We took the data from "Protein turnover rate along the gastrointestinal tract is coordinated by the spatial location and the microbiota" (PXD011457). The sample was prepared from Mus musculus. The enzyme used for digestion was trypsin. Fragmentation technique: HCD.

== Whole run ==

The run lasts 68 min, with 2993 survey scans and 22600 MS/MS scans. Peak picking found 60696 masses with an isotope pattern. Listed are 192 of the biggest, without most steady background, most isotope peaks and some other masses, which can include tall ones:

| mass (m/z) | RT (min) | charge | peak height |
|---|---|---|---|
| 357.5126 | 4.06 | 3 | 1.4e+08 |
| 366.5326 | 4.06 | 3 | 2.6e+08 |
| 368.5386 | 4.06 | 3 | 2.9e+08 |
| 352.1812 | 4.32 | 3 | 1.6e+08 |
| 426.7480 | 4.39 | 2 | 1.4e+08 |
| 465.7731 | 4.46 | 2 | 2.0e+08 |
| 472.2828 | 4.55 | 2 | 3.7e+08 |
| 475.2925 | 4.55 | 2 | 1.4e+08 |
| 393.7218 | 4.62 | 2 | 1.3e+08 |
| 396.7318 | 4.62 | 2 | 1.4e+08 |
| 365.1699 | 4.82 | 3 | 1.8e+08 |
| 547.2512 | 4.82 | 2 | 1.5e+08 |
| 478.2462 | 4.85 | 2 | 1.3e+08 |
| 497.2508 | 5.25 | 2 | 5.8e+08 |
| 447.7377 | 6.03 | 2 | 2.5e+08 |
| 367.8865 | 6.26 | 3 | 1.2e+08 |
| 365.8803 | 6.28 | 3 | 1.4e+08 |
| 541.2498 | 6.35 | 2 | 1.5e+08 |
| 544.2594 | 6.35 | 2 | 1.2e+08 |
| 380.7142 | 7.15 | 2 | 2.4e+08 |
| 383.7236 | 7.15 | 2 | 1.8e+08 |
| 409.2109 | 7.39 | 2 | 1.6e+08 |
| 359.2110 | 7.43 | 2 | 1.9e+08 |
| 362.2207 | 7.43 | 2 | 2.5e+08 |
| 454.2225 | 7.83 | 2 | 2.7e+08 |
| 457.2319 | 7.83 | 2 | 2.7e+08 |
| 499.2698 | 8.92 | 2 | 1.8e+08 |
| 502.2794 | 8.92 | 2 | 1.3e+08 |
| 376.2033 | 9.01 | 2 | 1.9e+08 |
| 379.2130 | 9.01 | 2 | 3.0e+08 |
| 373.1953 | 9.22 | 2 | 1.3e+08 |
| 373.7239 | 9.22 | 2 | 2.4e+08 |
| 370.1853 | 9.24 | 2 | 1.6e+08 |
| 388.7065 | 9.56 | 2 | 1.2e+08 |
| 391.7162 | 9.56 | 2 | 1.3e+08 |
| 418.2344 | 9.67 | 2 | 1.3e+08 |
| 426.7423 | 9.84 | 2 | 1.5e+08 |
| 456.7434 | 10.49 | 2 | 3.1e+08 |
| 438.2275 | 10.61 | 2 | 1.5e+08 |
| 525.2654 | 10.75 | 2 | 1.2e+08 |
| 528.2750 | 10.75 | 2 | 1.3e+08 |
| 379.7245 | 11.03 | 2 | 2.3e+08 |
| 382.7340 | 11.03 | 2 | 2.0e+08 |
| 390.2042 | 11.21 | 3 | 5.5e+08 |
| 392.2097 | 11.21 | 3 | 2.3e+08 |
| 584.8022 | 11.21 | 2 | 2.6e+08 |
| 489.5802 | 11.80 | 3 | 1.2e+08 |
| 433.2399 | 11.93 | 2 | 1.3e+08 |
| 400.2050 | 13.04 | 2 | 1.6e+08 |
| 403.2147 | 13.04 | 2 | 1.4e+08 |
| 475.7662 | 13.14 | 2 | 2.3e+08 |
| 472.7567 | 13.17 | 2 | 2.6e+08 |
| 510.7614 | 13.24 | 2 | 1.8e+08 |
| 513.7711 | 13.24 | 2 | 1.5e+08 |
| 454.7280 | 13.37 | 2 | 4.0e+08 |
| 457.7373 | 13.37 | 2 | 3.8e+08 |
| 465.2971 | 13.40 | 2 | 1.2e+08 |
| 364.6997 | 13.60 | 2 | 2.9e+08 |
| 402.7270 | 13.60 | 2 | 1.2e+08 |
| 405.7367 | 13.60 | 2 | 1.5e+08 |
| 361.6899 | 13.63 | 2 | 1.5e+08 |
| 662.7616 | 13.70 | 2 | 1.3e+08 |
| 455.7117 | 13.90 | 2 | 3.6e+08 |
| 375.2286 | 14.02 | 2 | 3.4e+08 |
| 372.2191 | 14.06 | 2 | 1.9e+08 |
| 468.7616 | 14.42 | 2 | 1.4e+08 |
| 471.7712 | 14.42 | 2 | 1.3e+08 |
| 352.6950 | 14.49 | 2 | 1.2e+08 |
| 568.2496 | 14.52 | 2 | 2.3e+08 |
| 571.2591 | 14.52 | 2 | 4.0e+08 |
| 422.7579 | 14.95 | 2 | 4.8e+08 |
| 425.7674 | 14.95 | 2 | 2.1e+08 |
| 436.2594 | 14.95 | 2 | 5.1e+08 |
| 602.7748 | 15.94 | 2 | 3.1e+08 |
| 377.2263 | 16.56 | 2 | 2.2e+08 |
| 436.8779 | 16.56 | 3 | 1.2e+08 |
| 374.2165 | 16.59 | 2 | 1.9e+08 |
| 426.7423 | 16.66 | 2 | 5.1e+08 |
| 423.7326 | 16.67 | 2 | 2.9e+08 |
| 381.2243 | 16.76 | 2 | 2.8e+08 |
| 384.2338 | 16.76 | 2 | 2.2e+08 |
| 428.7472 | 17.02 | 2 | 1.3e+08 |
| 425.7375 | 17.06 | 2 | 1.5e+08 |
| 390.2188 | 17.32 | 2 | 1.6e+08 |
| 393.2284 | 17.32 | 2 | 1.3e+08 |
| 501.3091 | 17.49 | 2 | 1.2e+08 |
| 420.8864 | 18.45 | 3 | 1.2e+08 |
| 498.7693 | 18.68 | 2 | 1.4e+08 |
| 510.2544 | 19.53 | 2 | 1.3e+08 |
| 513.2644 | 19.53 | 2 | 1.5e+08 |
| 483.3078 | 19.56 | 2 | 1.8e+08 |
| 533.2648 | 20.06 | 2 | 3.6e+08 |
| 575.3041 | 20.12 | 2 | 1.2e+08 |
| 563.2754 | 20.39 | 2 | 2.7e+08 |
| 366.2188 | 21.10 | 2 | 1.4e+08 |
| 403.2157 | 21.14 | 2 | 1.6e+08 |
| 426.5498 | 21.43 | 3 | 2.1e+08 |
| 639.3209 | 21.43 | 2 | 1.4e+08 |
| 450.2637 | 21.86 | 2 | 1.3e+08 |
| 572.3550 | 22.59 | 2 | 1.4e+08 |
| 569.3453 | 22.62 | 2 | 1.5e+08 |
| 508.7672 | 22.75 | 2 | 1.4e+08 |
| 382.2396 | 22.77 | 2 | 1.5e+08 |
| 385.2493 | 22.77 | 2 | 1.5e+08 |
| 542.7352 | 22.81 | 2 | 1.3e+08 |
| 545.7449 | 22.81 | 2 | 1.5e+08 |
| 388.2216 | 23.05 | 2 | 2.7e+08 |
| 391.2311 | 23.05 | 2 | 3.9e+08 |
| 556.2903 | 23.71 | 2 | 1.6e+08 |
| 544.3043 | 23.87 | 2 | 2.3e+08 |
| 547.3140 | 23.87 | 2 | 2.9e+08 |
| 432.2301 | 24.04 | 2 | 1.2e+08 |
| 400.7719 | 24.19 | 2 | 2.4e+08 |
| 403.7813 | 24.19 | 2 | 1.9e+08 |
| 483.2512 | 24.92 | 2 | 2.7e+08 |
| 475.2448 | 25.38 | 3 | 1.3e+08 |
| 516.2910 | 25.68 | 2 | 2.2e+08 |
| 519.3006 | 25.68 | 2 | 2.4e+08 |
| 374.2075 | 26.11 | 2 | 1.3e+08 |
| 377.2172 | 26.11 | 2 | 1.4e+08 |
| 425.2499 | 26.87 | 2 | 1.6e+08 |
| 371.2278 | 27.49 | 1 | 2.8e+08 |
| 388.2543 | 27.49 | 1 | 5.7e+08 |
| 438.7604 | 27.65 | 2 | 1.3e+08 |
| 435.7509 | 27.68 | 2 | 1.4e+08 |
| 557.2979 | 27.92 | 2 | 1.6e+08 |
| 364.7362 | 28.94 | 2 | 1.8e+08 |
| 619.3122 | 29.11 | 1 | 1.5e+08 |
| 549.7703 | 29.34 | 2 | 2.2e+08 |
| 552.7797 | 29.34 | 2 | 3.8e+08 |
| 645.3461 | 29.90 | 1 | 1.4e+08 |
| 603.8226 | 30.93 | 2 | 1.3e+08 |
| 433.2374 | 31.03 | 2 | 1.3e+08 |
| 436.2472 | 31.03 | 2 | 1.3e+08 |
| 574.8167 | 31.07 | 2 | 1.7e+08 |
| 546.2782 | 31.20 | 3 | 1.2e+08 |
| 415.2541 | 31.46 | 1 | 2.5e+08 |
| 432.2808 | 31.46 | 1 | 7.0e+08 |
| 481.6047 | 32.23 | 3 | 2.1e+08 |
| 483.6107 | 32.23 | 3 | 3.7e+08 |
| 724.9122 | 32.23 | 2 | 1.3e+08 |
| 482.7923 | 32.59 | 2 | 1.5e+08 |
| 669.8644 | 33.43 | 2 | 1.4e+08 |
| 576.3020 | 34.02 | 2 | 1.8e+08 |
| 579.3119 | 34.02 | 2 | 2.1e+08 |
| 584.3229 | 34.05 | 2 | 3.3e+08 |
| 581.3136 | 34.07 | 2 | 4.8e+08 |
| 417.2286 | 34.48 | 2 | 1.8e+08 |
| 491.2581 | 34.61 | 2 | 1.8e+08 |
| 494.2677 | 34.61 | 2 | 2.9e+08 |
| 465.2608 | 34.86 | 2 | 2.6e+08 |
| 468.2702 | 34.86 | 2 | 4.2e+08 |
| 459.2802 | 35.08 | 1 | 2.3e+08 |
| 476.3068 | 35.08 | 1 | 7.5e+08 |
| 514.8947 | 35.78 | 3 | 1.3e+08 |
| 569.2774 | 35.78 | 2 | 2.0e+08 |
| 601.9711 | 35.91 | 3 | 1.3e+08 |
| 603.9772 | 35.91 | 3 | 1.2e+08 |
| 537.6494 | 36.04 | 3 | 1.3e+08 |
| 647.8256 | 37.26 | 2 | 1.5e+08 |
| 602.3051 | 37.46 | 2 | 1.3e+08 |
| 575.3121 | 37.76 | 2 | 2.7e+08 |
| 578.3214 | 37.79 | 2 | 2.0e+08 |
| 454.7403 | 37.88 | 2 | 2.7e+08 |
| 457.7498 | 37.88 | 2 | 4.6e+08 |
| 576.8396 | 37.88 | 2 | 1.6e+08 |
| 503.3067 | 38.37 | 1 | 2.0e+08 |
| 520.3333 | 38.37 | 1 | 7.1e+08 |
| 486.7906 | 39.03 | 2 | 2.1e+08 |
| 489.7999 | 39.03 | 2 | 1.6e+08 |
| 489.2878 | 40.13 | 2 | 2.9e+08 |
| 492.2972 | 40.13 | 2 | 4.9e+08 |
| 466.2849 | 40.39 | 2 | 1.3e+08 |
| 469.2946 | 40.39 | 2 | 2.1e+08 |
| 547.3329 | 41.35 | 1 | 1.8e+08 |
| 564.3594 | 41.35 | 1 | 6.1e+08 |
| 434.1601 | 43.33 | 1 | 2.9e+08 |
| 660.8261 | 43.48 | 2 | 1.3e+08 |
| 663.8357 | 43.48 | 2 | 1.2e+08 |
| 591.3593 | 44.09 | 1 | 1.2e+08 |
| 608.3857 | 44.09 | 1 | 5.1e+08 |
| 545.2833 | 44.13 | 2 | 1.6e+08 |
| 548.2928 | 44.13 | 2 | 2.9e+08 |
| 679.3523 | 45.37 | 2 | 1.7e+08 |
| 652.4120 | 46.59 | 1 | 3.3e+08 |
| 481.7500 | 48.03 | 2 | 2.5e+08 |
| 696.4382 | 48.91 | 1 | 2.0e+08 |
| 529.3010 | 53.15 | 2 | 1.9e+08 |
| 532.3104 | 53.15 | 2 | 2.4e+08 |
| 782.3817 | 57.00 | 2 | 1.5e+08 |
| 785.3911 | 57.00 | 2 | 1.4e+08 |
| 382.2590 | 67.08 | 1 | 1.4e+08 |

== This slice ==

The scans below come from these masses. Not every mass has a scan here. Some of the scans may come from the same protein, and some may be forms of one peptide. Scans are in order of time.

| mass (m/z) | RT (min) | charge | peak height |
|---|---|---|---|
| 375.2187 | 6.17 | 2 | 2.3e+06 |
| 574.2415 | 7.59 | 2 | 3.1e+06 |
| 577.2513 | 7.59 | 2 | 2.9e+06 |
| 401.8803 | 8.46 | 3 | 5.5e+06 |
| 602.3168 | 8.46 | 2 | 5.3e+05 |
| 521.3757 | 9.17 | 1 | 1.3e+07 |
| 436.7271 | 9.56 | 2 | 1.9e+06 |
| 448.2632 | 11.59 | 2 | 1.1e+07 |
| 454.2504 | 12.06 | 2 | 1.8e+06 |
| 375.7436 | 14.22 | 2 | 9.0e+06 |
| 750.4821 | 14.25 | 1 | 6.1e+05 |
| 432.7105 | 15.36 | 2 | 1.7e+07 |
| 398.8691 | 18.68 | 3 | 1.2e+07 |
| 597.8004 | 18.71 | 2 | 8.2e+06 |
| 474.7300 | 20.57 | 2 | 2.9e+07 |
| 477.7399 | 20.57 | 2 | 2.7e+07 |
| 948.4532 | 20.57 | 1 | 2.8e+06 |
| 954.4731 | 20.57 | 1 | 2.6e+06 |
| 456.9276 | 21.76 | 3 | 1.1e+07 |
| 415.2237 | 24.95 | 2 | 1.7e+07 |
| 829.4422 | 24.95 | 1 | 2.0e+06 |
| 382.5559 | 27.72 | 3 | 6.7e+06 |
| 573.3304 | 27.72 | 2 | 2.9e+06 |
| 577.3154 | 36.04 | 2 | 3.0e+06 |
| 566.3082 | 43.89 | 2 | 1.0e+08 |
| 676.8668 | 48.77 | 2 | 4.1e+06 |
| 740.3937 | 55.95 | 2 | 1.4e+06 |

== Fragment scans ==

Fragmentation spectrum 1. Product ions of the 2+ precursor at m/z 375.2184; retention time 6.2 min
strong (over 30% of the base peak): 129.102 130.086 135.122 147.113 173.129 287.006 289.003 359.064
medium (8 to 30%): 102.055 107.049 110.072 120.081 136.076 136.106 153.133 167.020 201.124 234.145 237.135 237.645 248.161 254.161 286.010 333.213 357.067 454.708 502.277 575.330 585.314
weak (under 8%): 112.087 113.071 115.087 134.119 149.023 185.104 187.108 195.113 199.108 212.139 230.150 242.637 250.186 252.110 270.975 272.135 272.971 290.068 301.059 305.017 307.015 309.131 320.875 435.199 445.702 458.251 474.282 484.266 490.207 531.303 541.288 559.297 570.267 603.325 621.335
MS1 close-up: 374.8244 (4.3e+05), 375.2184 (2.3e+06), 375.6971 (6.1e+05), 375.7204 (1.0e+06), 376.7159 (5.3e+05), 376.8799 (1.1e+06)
Fragment matches: no assignments
Sequence: no peptide assigned

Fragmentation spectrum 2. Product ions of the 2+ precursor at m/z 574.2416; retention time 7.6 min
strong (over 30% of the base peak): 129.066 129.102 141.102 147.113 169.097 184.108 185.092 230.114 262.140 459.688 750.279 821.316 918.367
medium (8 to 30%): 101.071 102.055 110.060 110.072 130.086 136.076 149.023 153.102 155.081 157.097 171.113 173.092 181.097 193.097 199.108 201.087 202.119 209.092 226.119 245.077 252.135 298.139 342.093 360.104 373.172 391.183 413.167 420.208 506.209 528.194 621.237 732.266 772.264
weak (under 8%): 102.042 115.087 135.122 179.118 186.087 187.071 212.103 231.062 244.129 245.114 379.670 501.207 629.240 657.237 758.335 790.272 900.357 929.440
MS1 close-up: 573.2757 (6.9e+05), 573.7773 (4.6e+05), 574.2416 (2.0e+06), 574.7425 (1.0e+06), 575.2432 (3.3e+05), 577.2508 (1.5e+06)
Fragment matches: 147.113 -> y1, 262.140 -> y2, 391.183 -> y3, 506.209 -> y4, 621.237 -> y5, 750.279 -> y6, 821.316 -> y7, 918.367 -> y8, 459.688 -> y8 2+, 129.066 -> b2, 230.114 -> b3, 129.102 -> y1-H2O, 130.086 -> y1-NH3, 244.129 -> y2-H2O, 245.114 -> y2-NH3, 373.172 -> y3-H2O, 732.266 -> y6-H2O, 900.357 -> y8-H2O, 501.207 -> y9-H2O 2+, 212.103 -> b3-H2O, 101.071 -> a2, 202.119 -> a3, 141.102 -> PA-CO internal, 155.081 -> AT-H2O internal, 169.097 -> PA internal, 171.113 -> TP-CO internal, 173.092 -> AT internal, 181.097 -> TP-H2O internal, 199.108 -> TP internal, 201.087 -> AE internal, 231.062 -> DD internal, 245.077 -> ED internal, 298.139 -> PAE internal, 342.093 -> EDD-H2O internal, 360.104 -> EDD internal, 413.167 -> PAED internal, 528.194 -> PAEDD internal, 657.237 -> PAEDDE internal, 102.055 -> imm. E
Sequence: GATPAEDDEDK (99%)
Source protein: Elongation factor 1-delta (Eef1d, P57776)

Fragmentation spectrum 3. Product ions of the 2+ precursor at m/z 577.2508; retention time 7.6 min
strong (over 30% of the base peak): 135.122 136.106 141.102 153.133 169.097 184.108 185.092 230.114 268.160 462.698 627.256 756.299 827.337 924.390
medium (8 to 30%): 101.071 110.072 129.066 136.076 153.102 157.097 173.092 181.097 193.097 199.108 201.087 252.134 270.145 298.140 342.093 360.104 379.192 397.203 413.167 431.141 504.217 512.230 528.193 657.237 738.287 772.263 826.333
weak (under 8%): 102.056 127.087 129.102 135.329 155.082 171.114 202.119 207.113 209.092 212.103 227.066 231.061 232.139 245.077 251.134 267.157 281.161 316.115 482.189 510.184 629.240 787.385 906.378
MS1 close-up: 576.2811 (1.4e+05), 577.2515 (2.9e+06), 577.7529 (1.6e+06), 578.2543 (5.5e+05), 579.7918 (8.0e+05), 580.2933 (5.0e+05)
Relative to scan 2, the neutral mass is about 6.02 Da heavier. The peaks in common include that scan's b2 and b3. Shifted by that mass: scan 2's y1 to 153.133, y2 to 268.160, y3 to 397.203, y4 to 512.230, y5 to 627.256.
Fragment matches: 153.133 -> y1, 268.160 -> y2, 397.203 -> y3, 512.230 -> y4, 627.256 -> y5, 756.299 -> y6, 827.337 -> y7, 924.390 -> y8, 462.698 -> y8 2+, 129.066 -> b2, 230.114 -> b3, 135.122 -> y1-H2O, 136.106 -> y1-NH3, 251.134 -> y2-NH3, 379.192 -> y3-H2O, 738.287 -> y6-H2O, 906.378 -> y8-H2O, 504.217 -> y9-H2O 2+, 212.103 -> b3-H2O, 101.071 -> a2, 202.119 -> a3, 141.102 -> PA-CO internal, 155.082 -> AT-H2O internal, 169.097 -> PA internal, 171.114 -> TP-CO internal, 173.092 -> AT internal, 181.097 -> TP-H2O internal, 199.108 -> TP internal, 201.087 -> AE internal, 227.066 -> ED-H2O internal, 231.061 -> DD internal, 245.077 -> ED internal, 252.134 -> ATP-H2O internal, 270.145 -> ATP internal, 298.140 -> PAE internal, 316.115 -> AED internal, 342.093 -> EDD-H2O internal, 360.104 -> EDD internal, 413.167 -> PAED internal, 431.141 -> AEDD internal, 528.193 -> PAEDD internal, 657.237 -> PAEDDE internal, 102.056 -> imm. E
Sequence: GATPAEDDEDK(+6.02) (99%)
Source protein: Elongation factor 1-delta (Eef1d, P57776)

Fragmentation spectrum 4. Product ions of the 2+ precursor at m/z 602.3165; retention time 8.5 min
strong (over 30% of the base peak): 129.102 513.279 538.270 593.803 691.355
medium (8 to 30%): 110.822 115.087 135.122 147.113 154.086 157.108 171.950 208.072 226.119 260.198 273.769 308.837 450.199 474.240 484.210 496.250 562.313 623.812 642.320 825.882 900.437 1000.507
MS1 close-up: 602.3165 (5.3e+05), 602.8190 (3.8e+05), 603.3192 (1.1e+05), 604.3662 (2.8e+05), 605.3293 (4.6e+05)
Fragment matches: 147.113 -> y1, 562.313 -> y4, 691.355 -> y5, 513.279 -> b4, 642.320 -> b5, 129.102 -> y1-H2O, 496.250 -> b4-NH3, 593.803 -> prec-NH3 2+
Sequence: RQLDEMRQK (90%)
Source protein: Phosphatidylinositol transfer protein alpha isoform (Pitpna, P53810)

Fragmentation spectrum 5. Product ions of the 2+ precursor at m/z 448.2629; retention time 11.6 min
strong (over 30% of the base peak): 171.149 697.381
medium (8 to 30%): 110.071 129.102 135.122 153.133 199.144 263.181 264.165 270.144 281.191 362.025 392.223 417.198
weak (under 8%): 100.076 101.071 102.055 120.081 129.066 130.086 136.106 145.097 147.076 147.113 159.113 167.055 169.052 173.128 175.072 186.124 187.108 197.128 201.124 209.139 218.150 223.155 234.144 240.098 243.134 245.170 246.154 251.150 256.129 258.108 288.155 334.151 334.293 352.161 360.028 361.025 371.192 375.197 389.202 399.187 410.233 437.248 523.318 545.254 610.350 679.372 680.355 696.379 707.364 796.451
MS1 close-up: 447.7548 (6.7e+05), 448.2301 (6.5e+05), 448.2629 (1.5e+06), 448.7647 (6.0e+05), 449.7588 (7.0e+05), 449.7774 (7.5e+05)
Fragment matches: 153.133 -> y1, 281.191 -> y2, 410.233 -> y3, 523.318 -> y4, 610.350 -> y5, 697.381 -> y6, 796.451 -> y7, 199.144 -> b2, 135.122 -> y1-H2O, 136.106 -> y1-NH3, 263.181 -> y2-H2O, 264.165 -> y2-NH3, 392.223 -> y3-H2O, 679.372 -> y6-H2O, 680.355 -> y6-NH3, 171.149 -> a2, 147.076 -> SS-CO internal, 159.113 -> VS-CO internal, 173.128 -> SI-CO internal, 175.072 -> SS internal, 187.108 -> VS internal, 201.124 -> SI internal, 240.098 -> EQ-H2O internal, 243.134 -> IE internal, 258.108 -> EQ internal, 270.144 -> SSI-H2O internal, 288.155 -> SSI internal, 371.192 -> IEQ internal, 417.198 -> SSIE internal, 101.071 -> imm. Q, 102.055 -> imm. E
Sequence: VVSSIEQK(+6.02) (99%)
Source protein: 14-3-3 protein zeta/delta (Ywhaz, P63101)

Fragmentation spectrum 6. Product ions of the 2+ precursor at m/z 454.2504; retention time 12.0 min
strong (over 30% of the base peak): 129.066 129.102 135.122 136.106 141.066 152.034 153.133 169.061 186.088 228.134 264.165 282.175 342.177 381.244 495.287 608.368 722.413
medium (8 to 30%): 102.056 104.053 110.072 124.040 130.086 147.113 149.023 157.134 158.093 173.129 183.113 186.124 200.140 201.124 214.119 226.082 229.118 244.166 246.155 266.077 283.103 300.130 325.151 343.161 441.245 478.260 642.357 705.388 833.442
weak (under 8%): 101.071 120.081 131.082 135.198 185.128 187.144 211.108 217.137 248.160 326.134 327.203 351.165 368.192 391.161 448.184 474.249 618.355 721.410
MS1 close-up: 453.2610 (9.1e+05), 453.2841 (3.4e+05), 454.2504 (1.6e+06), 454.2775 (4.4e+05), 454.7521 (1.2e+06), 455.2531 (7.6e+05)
Fragment matches: 153.133 -> y1, 282.175 -> y2, 381.244 -> y3, 495.287 -> y4, 608.368 -> y5, 722.413 -> y6, 186.088 -> b2, 300.130 -> b3, 135.122 -> y1-H2O, 136.106 -> y1-NH3, 264.165 -> y2-H2O, 478.260 -> y4-NH3, 705.388 -> y6-NH3, 833.442 -> y7-NH3, 169.061 -> b2-NH3, 283.103 -> b3-NH3, 158.093 -> a2, 186.124 -> NV-CO internal, 200.140 -> NL-CO internal, 201.124 -> VE-CO internal, 211.108 -> VE-H2O internal, 214.119 -> NV internal, 228.134 -> NL internal, 229.118 -> VE internal, 325.151 -> NVE-H2O internal, 327.203 -> LNV internal, 342.177 -> NLN internal, 343.161 -> NVE internal, 441.245 -> NLNV internal, 101.071 -> imm. Q, 102.056 -> imm. E
Sequence: GQNLNVEK(+6.02) (99%)
Source protein: Major urinary protein 4 (Mup4, P11590) (or a close relative)

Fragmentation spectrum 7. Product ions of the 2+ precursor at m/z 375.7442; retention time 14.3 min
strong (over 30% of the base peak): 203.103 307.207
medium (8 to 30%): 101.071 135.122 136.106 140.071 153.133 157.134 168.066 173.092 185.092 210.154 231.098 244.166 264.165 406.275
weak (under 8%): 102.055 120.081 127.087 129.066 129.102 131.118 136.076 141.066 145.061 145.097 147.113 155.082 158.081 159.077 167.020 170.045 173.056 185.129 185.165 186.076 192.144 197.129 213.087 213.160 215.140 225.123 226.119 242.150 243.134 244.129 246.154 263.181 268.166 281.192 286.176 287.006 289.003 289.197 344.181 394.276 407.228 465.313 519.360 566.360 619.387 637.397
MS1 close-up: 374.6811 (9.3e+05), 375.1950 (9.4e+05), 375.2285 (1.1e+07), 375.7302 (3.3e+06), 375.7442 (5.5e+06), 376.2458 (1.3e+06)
Fragment matches: 153.133 -> y1, 281.192 -> y2, 394.276 -> y3, 465.313 -> y4, 566.360 -> y5, 637.397 -> y6, 185.129 -> b2, 286.176 -> b3, 135.122 -> y1-H2O, 136.106 -> y1-NH3, 263.181 -> y2-H2O, 264.165 -> y2-NH3, 619.387 -> y6-H2O, 268.166 -> b3-H2O, 157.134 -> a2, 101.071 -> imm. Q
Sequence: LATALQK(+6.02) (98%)
Source protein: Tropomyosin alpha-1 chain (Tpm1, P58771) (or a close relative)

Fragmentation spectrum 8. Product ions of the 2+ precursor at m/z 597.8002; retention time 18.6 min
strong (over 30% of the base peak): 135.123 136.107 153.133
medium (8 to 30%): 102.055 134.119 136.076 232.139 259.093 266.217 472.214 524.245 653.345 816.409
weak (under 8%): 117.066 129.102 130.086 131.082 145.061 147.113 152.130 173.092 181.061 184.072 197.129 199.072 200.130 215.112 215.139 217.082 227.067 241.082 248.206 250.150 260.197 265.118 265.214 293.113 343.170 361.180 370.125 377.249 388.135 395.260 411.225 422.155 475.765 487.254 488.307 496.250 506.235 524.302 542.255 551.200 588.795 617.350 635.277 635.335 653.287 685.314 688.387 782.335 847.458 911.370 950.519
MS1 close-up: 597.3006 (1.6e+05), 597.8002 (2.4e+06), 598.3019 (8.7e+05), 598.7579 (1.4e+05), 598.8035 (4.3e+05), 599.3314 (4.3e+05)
Fragment matches: 153.133 -> y1, 266.217 -> y2, 395.260 -> y3, 524.302 -> y4, 653.345 -> y5, 816.409 -> y6, 950.519 -> y7, 475.765 -> y7 2+, 542.255 -> b4, 135.123 -> y1-H2O, 136.107 -> y1-NH3, 248.206 -> y2-H2O, 377.249 -> y3-H2O, 635.335 -> y5-H2O, 227.067 -> b2-H2O, 361.180 -> b3-H2O, 524.245 -> b4-H2O, 653.287 -> b5-H2O, 782.335 -> b6-H2O, 911.370 -> b7-H2O, 102.055 -> a1, 217.082 -> a2, 588.795 -> prec-H2O 2+, 241.082 -> EE-H2O internal, 250.150 -> DK(+6.02) internal, 259.093 -> EE internal, 265.118 -> YE-CO internal, 293.113 -> YE internal, 370.125 -> EEE-H2O internal, 388.135 -> EEE internal, 422.155 -> YEE internal, 551.200 -> YEEE internal, 136.076 -> imm. Y
Sequence: EDK(+6.02)YEEEIK(+6.02) (99%)
Source protein: Tropomyosin alpha-1 chain (Tpm1, P58771) (or a close relative)

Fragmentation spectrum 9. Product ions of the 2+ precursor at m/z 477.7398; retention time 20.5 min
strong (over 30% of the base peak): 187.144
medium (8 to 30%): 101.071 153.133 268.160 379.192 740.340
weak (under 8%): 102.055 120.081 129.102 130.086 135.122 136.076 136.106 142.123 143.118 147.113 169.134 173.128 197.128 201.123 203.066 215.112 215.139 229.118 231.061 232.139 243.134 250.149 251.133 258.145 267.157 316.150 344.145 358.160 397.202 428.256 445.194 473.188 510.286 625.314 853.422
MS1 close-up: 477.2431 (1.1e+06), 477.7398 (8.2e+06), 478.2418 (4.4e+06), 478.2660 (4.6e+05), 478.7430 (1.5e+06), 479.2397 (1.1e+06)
Fragment matches: 153.133 -> y1, 268.160 -> y2, 397.202 -> y3, 510.286 -> y4, 625.314 -> y5, 740.340 -> y6, 853.422 -> y7, 215.139 -> b2, 445.194 -> b4, 135.122 -> y1-H2O, 136.106 -> y1-NH3, 250.149 -> y2-H2O, 251.133 -> y2-NH3, 379.192 -> y3-H2O, 197.128 -> b2-H2O, 187.144 -> a2, 201.123 -> ID-CO internal, 203.066 -> DD-CO internal, 229.118 -> ID internal, 231.061 -> DD internal, 243.134 -> LE internal, 344.145 -> IDD internal, 358.160 -> DLE internal, 473.188 -> DDLE internal, 102.055 -> imm. E
Sequence: TIDDLEDK(+6.02) (99%)
Source protein: a variant or close relative of Tropomyosin alpha-1 chain (Tpm1, P58771)

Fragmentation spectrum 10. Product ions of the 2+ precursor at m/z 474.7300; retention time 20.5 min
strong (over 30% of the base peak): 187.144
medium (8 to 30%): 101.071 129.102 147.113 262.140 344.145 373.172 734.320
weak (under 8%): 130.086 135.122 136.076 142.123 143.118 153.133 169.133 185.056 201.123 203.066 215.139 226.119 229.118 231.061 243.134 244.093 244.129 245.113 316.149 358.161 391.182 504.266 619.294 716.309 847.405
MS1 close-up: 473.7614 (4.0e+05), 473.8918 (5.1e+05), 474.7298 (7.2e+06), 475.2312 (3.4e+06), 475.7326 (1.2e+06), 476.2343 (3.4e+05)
Relative to scan 9, the neutral mass is about 6.02 Da lighter. Shared peaks include that scan's b2. Shifted by that mass: that scan's y1 to 147.113, y2 to 262.140, y3 to 391.182, y4 to 504.266, y5 to 619.294.
Fragment matches: 147.113 -> y1, 262.140 -> y2, 391.182 -> y3, 504.266 -> y4, 619.294 -> y5, 734.320 -> y6, 847.405 -> y7, 215.139 -> b2, 129.102 -> y1-H2O, 130.086 -> y1-NH3, 244.129 -> y2-H2O, 245.113 -> y2-NH3, 373.172 -> y3-H2O, 716.309 -> y6-H2O, 187.144 -> a2, 201.123 -> ID-CO internal, 203.066 -> DD-CO internal, 229.118 -> ID internal, 231.061 -> DD internal, 243.134 -> LE internal, 344.145 -> IDD internal, 358.161 -> DLE internal
Sequence: TIDDLEDK (99%)
Source protein: a variant or close relative of Tropomyosin alpha-1 chain (Tpm1, P58771)

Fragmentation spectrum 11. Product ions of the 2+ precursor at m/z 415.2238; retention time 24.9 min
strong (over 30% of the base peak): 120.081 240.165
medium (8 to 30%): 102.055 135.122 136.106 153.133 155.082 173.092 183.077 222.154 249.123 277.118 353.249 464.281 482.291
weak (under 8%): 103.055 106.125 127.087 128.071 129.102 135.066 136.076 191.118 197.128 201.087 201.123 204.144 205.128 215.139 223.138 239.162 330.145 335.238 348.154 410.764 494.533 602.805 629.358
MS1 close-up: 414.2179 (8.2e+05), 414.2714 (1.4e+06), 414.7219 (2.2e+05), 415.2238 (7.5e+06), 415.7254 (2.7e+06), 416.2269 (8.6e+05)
Fragment matches: 153.133 -> y1, 240.165 -> y2, 353.249 -> y3, 482.291 -> y4, 629.358 -> y5, 201.087 -> b2, 348.154 -> b3, 135.122 -> y1-H2O, 136.106 -> y1-NH3, 222.154 -> y2-H2O, 223.138 -> y2-NH3, 335.238 -> y3-H2O, 464.281 -> y4-H2O, 183.077 -> b2-H2O, 330.145 -> b3-H2O, 102.055 -> a1, 173.092 -> a2, 201.123 -> IS internal, 249.123 -> FE-CO internal, 277.118 -> FE internal, 120.081 -> imm. F
Sequence: EAFEISK(+6.02) (99%)
Source protein: 14-3-3 protein zeta/delta (Ywhaz, P63101) (or a close relative)

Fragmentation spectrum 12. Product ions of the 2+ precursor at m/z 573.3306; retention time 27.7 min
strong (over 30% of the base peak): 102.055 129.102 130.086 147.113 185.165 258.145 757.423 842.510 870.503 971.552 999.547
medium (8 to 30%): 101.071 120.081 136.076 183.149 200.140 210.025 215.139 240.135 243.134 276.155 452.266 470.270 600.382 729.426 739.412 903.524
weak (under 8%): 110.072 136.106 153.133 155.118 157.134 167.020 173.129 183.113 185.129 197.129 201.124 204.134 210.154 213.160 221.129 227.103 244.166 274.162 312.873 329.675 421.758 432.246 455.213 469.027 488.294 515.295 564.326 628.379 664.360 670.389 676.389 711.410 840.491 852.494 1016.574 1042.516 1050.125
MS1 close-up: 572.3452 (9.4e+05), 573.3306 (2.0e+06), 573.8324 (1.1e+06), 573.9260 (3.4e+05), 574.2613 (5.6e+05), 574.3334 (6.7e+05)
Fragment matches: 147.113 -> y1, 276.155 -> y2, 676.389 -> y6, 903.524 -> y8, 452.266 -> y8 2+, 243.134 -> b2, 470.270 -> b4, 670.389 -> b6, 757.423 -> b7, 870.503 -> b8, 999.547 -> b9, 129.102 -> y1-H2O, 130.086 -> y1-NH3, 258.145 -> y2-H2O, 739.412 -> b7-H2O, 852.494 -> b8-H2O, 215.139 -> a2, 729.426 -> a7, 842.510 -> a8, 971.552 -> a9, 564.326 -> prec-H2O 2+, 173.129 -> LS-CO internal, 183.113 -> LS-H2O internal, 201.124 -> LS internal, 102.055 -> imm. E
Sequence: LEARLSSLEK (99%)
Source protein: Elongation factor 1-delta (Eef1d, P57776)

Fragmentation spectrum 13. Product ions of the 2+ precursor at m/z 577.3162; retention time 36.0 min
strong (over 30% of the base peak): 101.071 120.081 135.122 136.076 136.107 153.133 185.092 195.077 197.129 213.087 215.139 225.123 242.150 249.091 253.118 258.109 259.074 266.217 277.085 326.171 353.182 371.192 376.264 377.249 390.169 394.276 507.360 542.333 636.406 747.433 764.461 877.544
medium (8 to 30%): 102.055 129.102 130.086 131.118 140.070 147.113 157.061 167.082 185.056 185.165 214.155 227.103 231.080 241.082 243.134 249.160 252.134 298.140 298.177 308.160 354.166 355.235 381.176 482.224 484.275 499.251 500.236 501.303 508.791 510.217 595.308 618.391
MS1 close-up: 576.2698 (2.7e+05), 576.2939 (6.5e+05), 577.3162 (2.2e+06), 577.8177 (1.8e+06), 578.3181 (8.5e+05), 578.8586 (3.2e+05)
Fragment matches: 153.133 -> y1, 266.217 -> y2, 394.276 -> y3, 507.360 -> y4, 636.406 -> y5, 764.461 -> y6, 877.544 -> y7, 277.085 -> b2, 390.169 -> b3, 135.122 -> y1-H2O, 136.107 -> y1-NH3, 376.264 -> y3-H2O, 377.249 -> y3-NH3, 618.391 -> y5-H2O, 747.433 -> y6-NH3, 213.087 -> b2-CH4SO, 259.074 -> b2-H2O, 326.171 -> b3-CH4SO, 249.091 -> a2, 353.182 -> EIQ-H2O internal, 355.235 -> IQL internal, 371.192 -> EIQ internal, 484.275 -> IQEI internal, 499.251 -> QEIQ internal, 500.236 -> EIQE internal, 101.071 -> imm. Q, 102.055 -> imm. E
Sequence: M(+15.99)EIQEIQLK(+6.02) (70%); M(+15.99)ELQEIQLK(+6.02) (30%)
Source protein: Tropomyosin alpha-1 chain (Tpm1, P58771) (or a close relative)

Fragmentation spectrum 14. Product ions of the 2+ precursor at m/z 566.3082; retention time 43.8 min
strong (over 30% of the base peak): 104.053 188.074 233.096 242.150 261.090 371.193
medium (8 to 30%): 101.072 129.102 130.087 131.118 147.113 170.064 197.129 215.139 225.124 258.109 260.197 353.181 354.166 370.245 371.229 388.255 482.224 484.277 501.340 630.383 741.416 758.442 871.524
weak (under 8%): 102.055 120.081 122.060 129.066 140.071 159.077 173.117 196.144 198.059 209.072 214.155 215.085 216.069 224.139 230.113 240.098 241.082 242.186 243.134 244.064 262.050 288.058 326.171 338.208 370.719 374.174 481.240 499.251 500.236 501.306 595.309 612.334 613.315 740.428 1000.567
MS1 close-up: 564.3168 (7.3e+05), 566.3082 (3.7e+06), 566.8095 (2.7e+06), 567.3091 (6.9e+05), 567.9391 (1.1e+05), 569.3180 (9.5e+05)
Fragment matches: 147.113 -> y1, 260.197 -> y2, 388.255 -> y3, 501.340 -> y4, 630.383 -> y5, 758.442 -> y6, 871.524 -> y7, 1000.567 -> y8, 261.090 -> b2, 374.174 -> b3, 129.102 -> y1-H2O, 130.087 -> y1-NH3, 242.186 -> y2-H2O, 370.245 -> y3-H2O, 371.229 -> y3-NH3, 740.428 -> y6-H2O, 741.416 -> y6-NH3, 370.719 -> y6-H2O 2+, 233.096 -> a2, 214.155 -> LQ-CO internal, 215.139 -> EL-CO internal, 225.124 -> EL-H2O internal, 230.113 -> QE-CO internal, 240.098 -> QE-H2O internal, 242.150 -> LQ internal, 243.134 -> EL internal, 258.109 -> QE internal, 353.181 -> ELQ-H2O internal, 371.193 -> ELQ internal, 484.277 -> LQEI internal, 499.251 -> QEIQ internal, 500.236 -> ELQE internal, 101.072 -> imm. Q, 102.055 -> imm. E, 104.053 -> imm. M
Sequence: MELQEIQLK (50%); MEIQEIQLK (50%)
Source protein: Tropomyosin alpha-1 chain (Tpm1, P58771) (or a close relative)

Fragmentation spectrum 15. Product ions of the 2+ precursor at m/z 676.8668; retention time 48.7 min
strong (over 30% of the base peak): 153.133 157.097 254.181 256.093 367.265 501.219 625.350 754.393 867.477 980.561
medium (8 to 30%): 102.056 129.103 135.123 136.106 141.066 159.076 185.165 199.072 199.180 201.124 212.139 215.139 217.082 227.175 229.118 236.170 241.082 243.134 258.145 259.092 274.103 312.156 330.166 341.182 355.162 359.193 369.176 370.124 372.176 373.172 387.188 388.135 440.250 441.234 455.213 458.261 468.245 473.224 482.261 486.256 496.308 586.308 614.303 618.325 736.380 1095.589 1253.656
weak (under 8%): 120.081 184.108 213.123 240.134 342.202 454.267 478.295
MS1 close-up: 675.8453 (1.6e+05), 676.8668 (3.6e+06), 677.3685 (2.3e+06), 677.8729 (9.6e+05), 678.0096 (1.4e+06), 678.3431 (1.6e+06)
Fragment matches: 153.133 -> y1, 254.181 -> y2, 367.265 -> y3, 496.308 -> y4, 625.350 -> y5, 754.393 -> y6, 867.477 -> y7, 980.561 -> y8, 1095.589 -> y9, 1253.656 -> y11, 157.097 -> b2, 258.145 -> b3, 373.172 -> b4, 486.256 -> b5, 135.123 -> y1-H2O, 136.106 -> y1-NH3, 236.170 -> y2-H2O, 478.295 -> y4-H2O, 736.380 -> y6-H2O, 618.325 -> y11-H2O 2+, 240.134 -> b3-H2O, 355.162 -> b4-H2O, 468.245 -> b5-H2O, 129.103 -> a2, 458.261 -> a5, 141.066 -> GT-H2O internal, 159.076 -> GT internal, 199.072 -> TD-H2O internal, 199.180 -> LL-CO internal, 201.124 -> DL-CO internal, 215.139 -> IT internal, 217.082 -> TD internal, 227.175 -> LL internal, 229.118 -> DL internal, 241.082 -> EE-H2O internal, 243.134 -> LE internal, 256.093 -> GTD-H2O internal, 259.092 -> EE internal, 274.103 -> GTD internal, 312.156 -> TDL-H2O internal, 330.166 -> TDL internal, 342.202 -> DLL internal, 370.124 -> EEE-H2O internal, 372.176 -> LEE internal, 387.188 -> GTDL internal, 388.135 -> EEE internal, 473.224 -> EEIT internal, 501.219 -> LEEE internal, 102.056 -> imm. E
Sequence: VGTDLLEEEITK(+6.02) (99%)
Source protein: Elongation factor 1-delta (Eef1d, P57776)

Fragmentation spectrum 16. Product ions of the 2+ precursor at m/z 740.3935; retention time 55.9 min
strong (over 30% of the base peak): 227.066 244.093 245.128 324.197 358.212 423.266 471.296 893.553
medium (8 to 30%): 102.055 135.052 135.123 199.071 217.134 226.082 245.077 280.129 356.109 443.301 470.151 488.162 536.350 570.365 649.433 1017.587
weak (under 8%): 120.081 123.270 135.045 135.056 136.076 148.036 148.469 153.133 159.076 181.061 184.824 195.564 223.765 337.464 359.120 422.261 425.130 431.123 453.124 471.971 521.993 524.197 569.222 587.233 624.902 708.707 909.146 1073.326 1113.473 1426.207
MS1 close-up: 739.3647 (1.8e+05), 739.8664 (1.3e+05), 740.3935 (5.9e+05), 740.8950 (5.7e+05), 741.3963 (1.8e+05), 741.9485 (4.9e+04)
Fragment matches: 153.133 -> y1, 324.197 -> y3, 423.266 -> y4, 536.350 -> y5, 649.433 -> y6, 893.553 -> y8, 245.077 -> b2, 488.162 -> b4, 587.233 -> b5, 135.123 -> y1-H2O, 227.066 -> b2-H2O, 356.109 -> b3-H2O, 470.151 -> b4-H2O, 569.222 -> b5-H2O, 102.055 -> a1, 217.134 -> PF-CO internal, 226.082 -> EN-H2O internal, 244.093 -> EN internal, 245.128 -> PF internal, 358.212 -> PFL internal, 359.120 -> DEN internal, 471.296 -> PFLL internal, 570.365 -> PFLLV internal, 120.081 -> imm. F
Sequence: EDENVPFLLVGNK(+6.02) (99%)
Source protein: Ras-related protein Ral-A (Rala, P63321)

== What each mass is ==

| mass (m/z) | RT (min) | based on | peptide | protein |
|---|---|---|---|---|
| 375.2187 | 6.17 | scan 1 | unknown | - |
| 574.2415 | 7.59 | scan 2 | GATPAEDDEDK | Eef1d |
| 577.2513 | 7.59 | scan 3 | GATPAEDDEDK(+6.02) | Eef1d |
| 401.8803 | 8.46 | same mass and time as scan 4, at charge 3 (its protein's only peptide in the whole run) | RQLDEMRQK | Pitpna (rests on one peptide) |
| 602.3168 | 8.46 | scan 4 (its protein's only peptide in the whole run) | RQLDEMRQK | Pitpna (rests on one peptide) |
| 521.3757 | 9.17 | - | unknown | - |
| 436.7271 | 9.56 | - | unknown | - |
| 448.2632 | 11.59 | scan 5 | VVSSIEQK(+6.02) | Ywhaz |
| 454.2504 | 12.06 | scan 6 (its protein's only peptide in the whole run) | GQNLNVEK(+6.02) | Mup4 (or a close relative) (rests on one peptide) |
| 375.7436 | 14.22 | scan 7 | LATALQK(+6.02) | Tpm1 (or a close relative) |
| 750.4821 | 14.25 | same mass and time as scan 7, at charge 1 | LATALQK(+6.02) | Tpm1 (or a close relative) |
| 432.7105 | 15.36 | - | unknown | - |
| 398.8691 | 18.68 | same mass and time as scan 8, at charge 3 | EDK(+6.02)YEEEIK(+6.02) | Tpm1 (or a close relative) |
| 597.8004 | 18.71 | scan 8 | EDK(+6.02)YEEEIK(+6.02) | Tpm1 (or a close relative) |
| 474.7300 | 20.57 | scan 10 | TIDDLEDK | a variant or close relative of Tpm1 |
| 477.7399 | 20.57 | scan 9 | TIDDLEDK(+6.02) | a variant or close relative of Tpm1 |
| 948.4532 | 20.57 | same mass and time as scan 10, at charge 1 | TIDDLEDK | a variant or close relative of Tpm1 |
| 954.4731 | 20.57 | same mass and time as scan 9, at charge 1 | TIDDLEDK(+6.02) | a variant or close relative of Tpm1 |
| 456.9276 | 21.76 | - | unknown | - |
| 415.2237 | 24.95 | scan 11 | EAFEISK(+6.02) | Ywhaz (or a close relative) |
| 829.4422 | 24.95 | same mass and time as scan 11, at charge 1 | EAFEISK(+6.02) | Ywhaz (or a close relative) |
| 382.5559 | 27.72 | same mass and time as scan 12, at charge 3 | LEARLSSLEK | Eef1d |
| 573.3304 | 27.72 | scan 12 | LEARLSSLEK | Eef1d |
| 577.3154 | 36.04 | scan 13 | M(+15.99)EIQEIQLK(+6.02) (I or L uncertain) | Tpm1 (or a close relative) |
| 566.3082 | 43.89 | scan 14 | MELQEIQLK (I or L uncertain) | Tpm1 (or a close relative) |
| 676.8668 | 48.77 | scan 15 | VGTDLLEEEITK(+6.02) | Eef1d |
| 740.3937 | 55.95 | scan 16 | EDENVPFLLVGNK(+6.02) | Rala |

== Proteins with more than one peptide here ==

- Scans 2, 3, 12 and 15: 3 peptides of Elongation factor 1-delta (Eef1d, P57776). These scans cover residues 108-117, 145-155 and 254-265 of its 281 residues.
- Scans 5 and 11: 2 peptides of 14-3-3 protein zeta/delta (Ywhaz, P63101). These scans cover residues 61-68 and 151-157 of its 245 residues. 1 of the peptides could also come from a close relative.
- Scans 7, 8, 9, 10, 13 and 14: 5 peptides of Tropomyosin alpha-1 chain (Tpm1, P58771) or of its close relatives.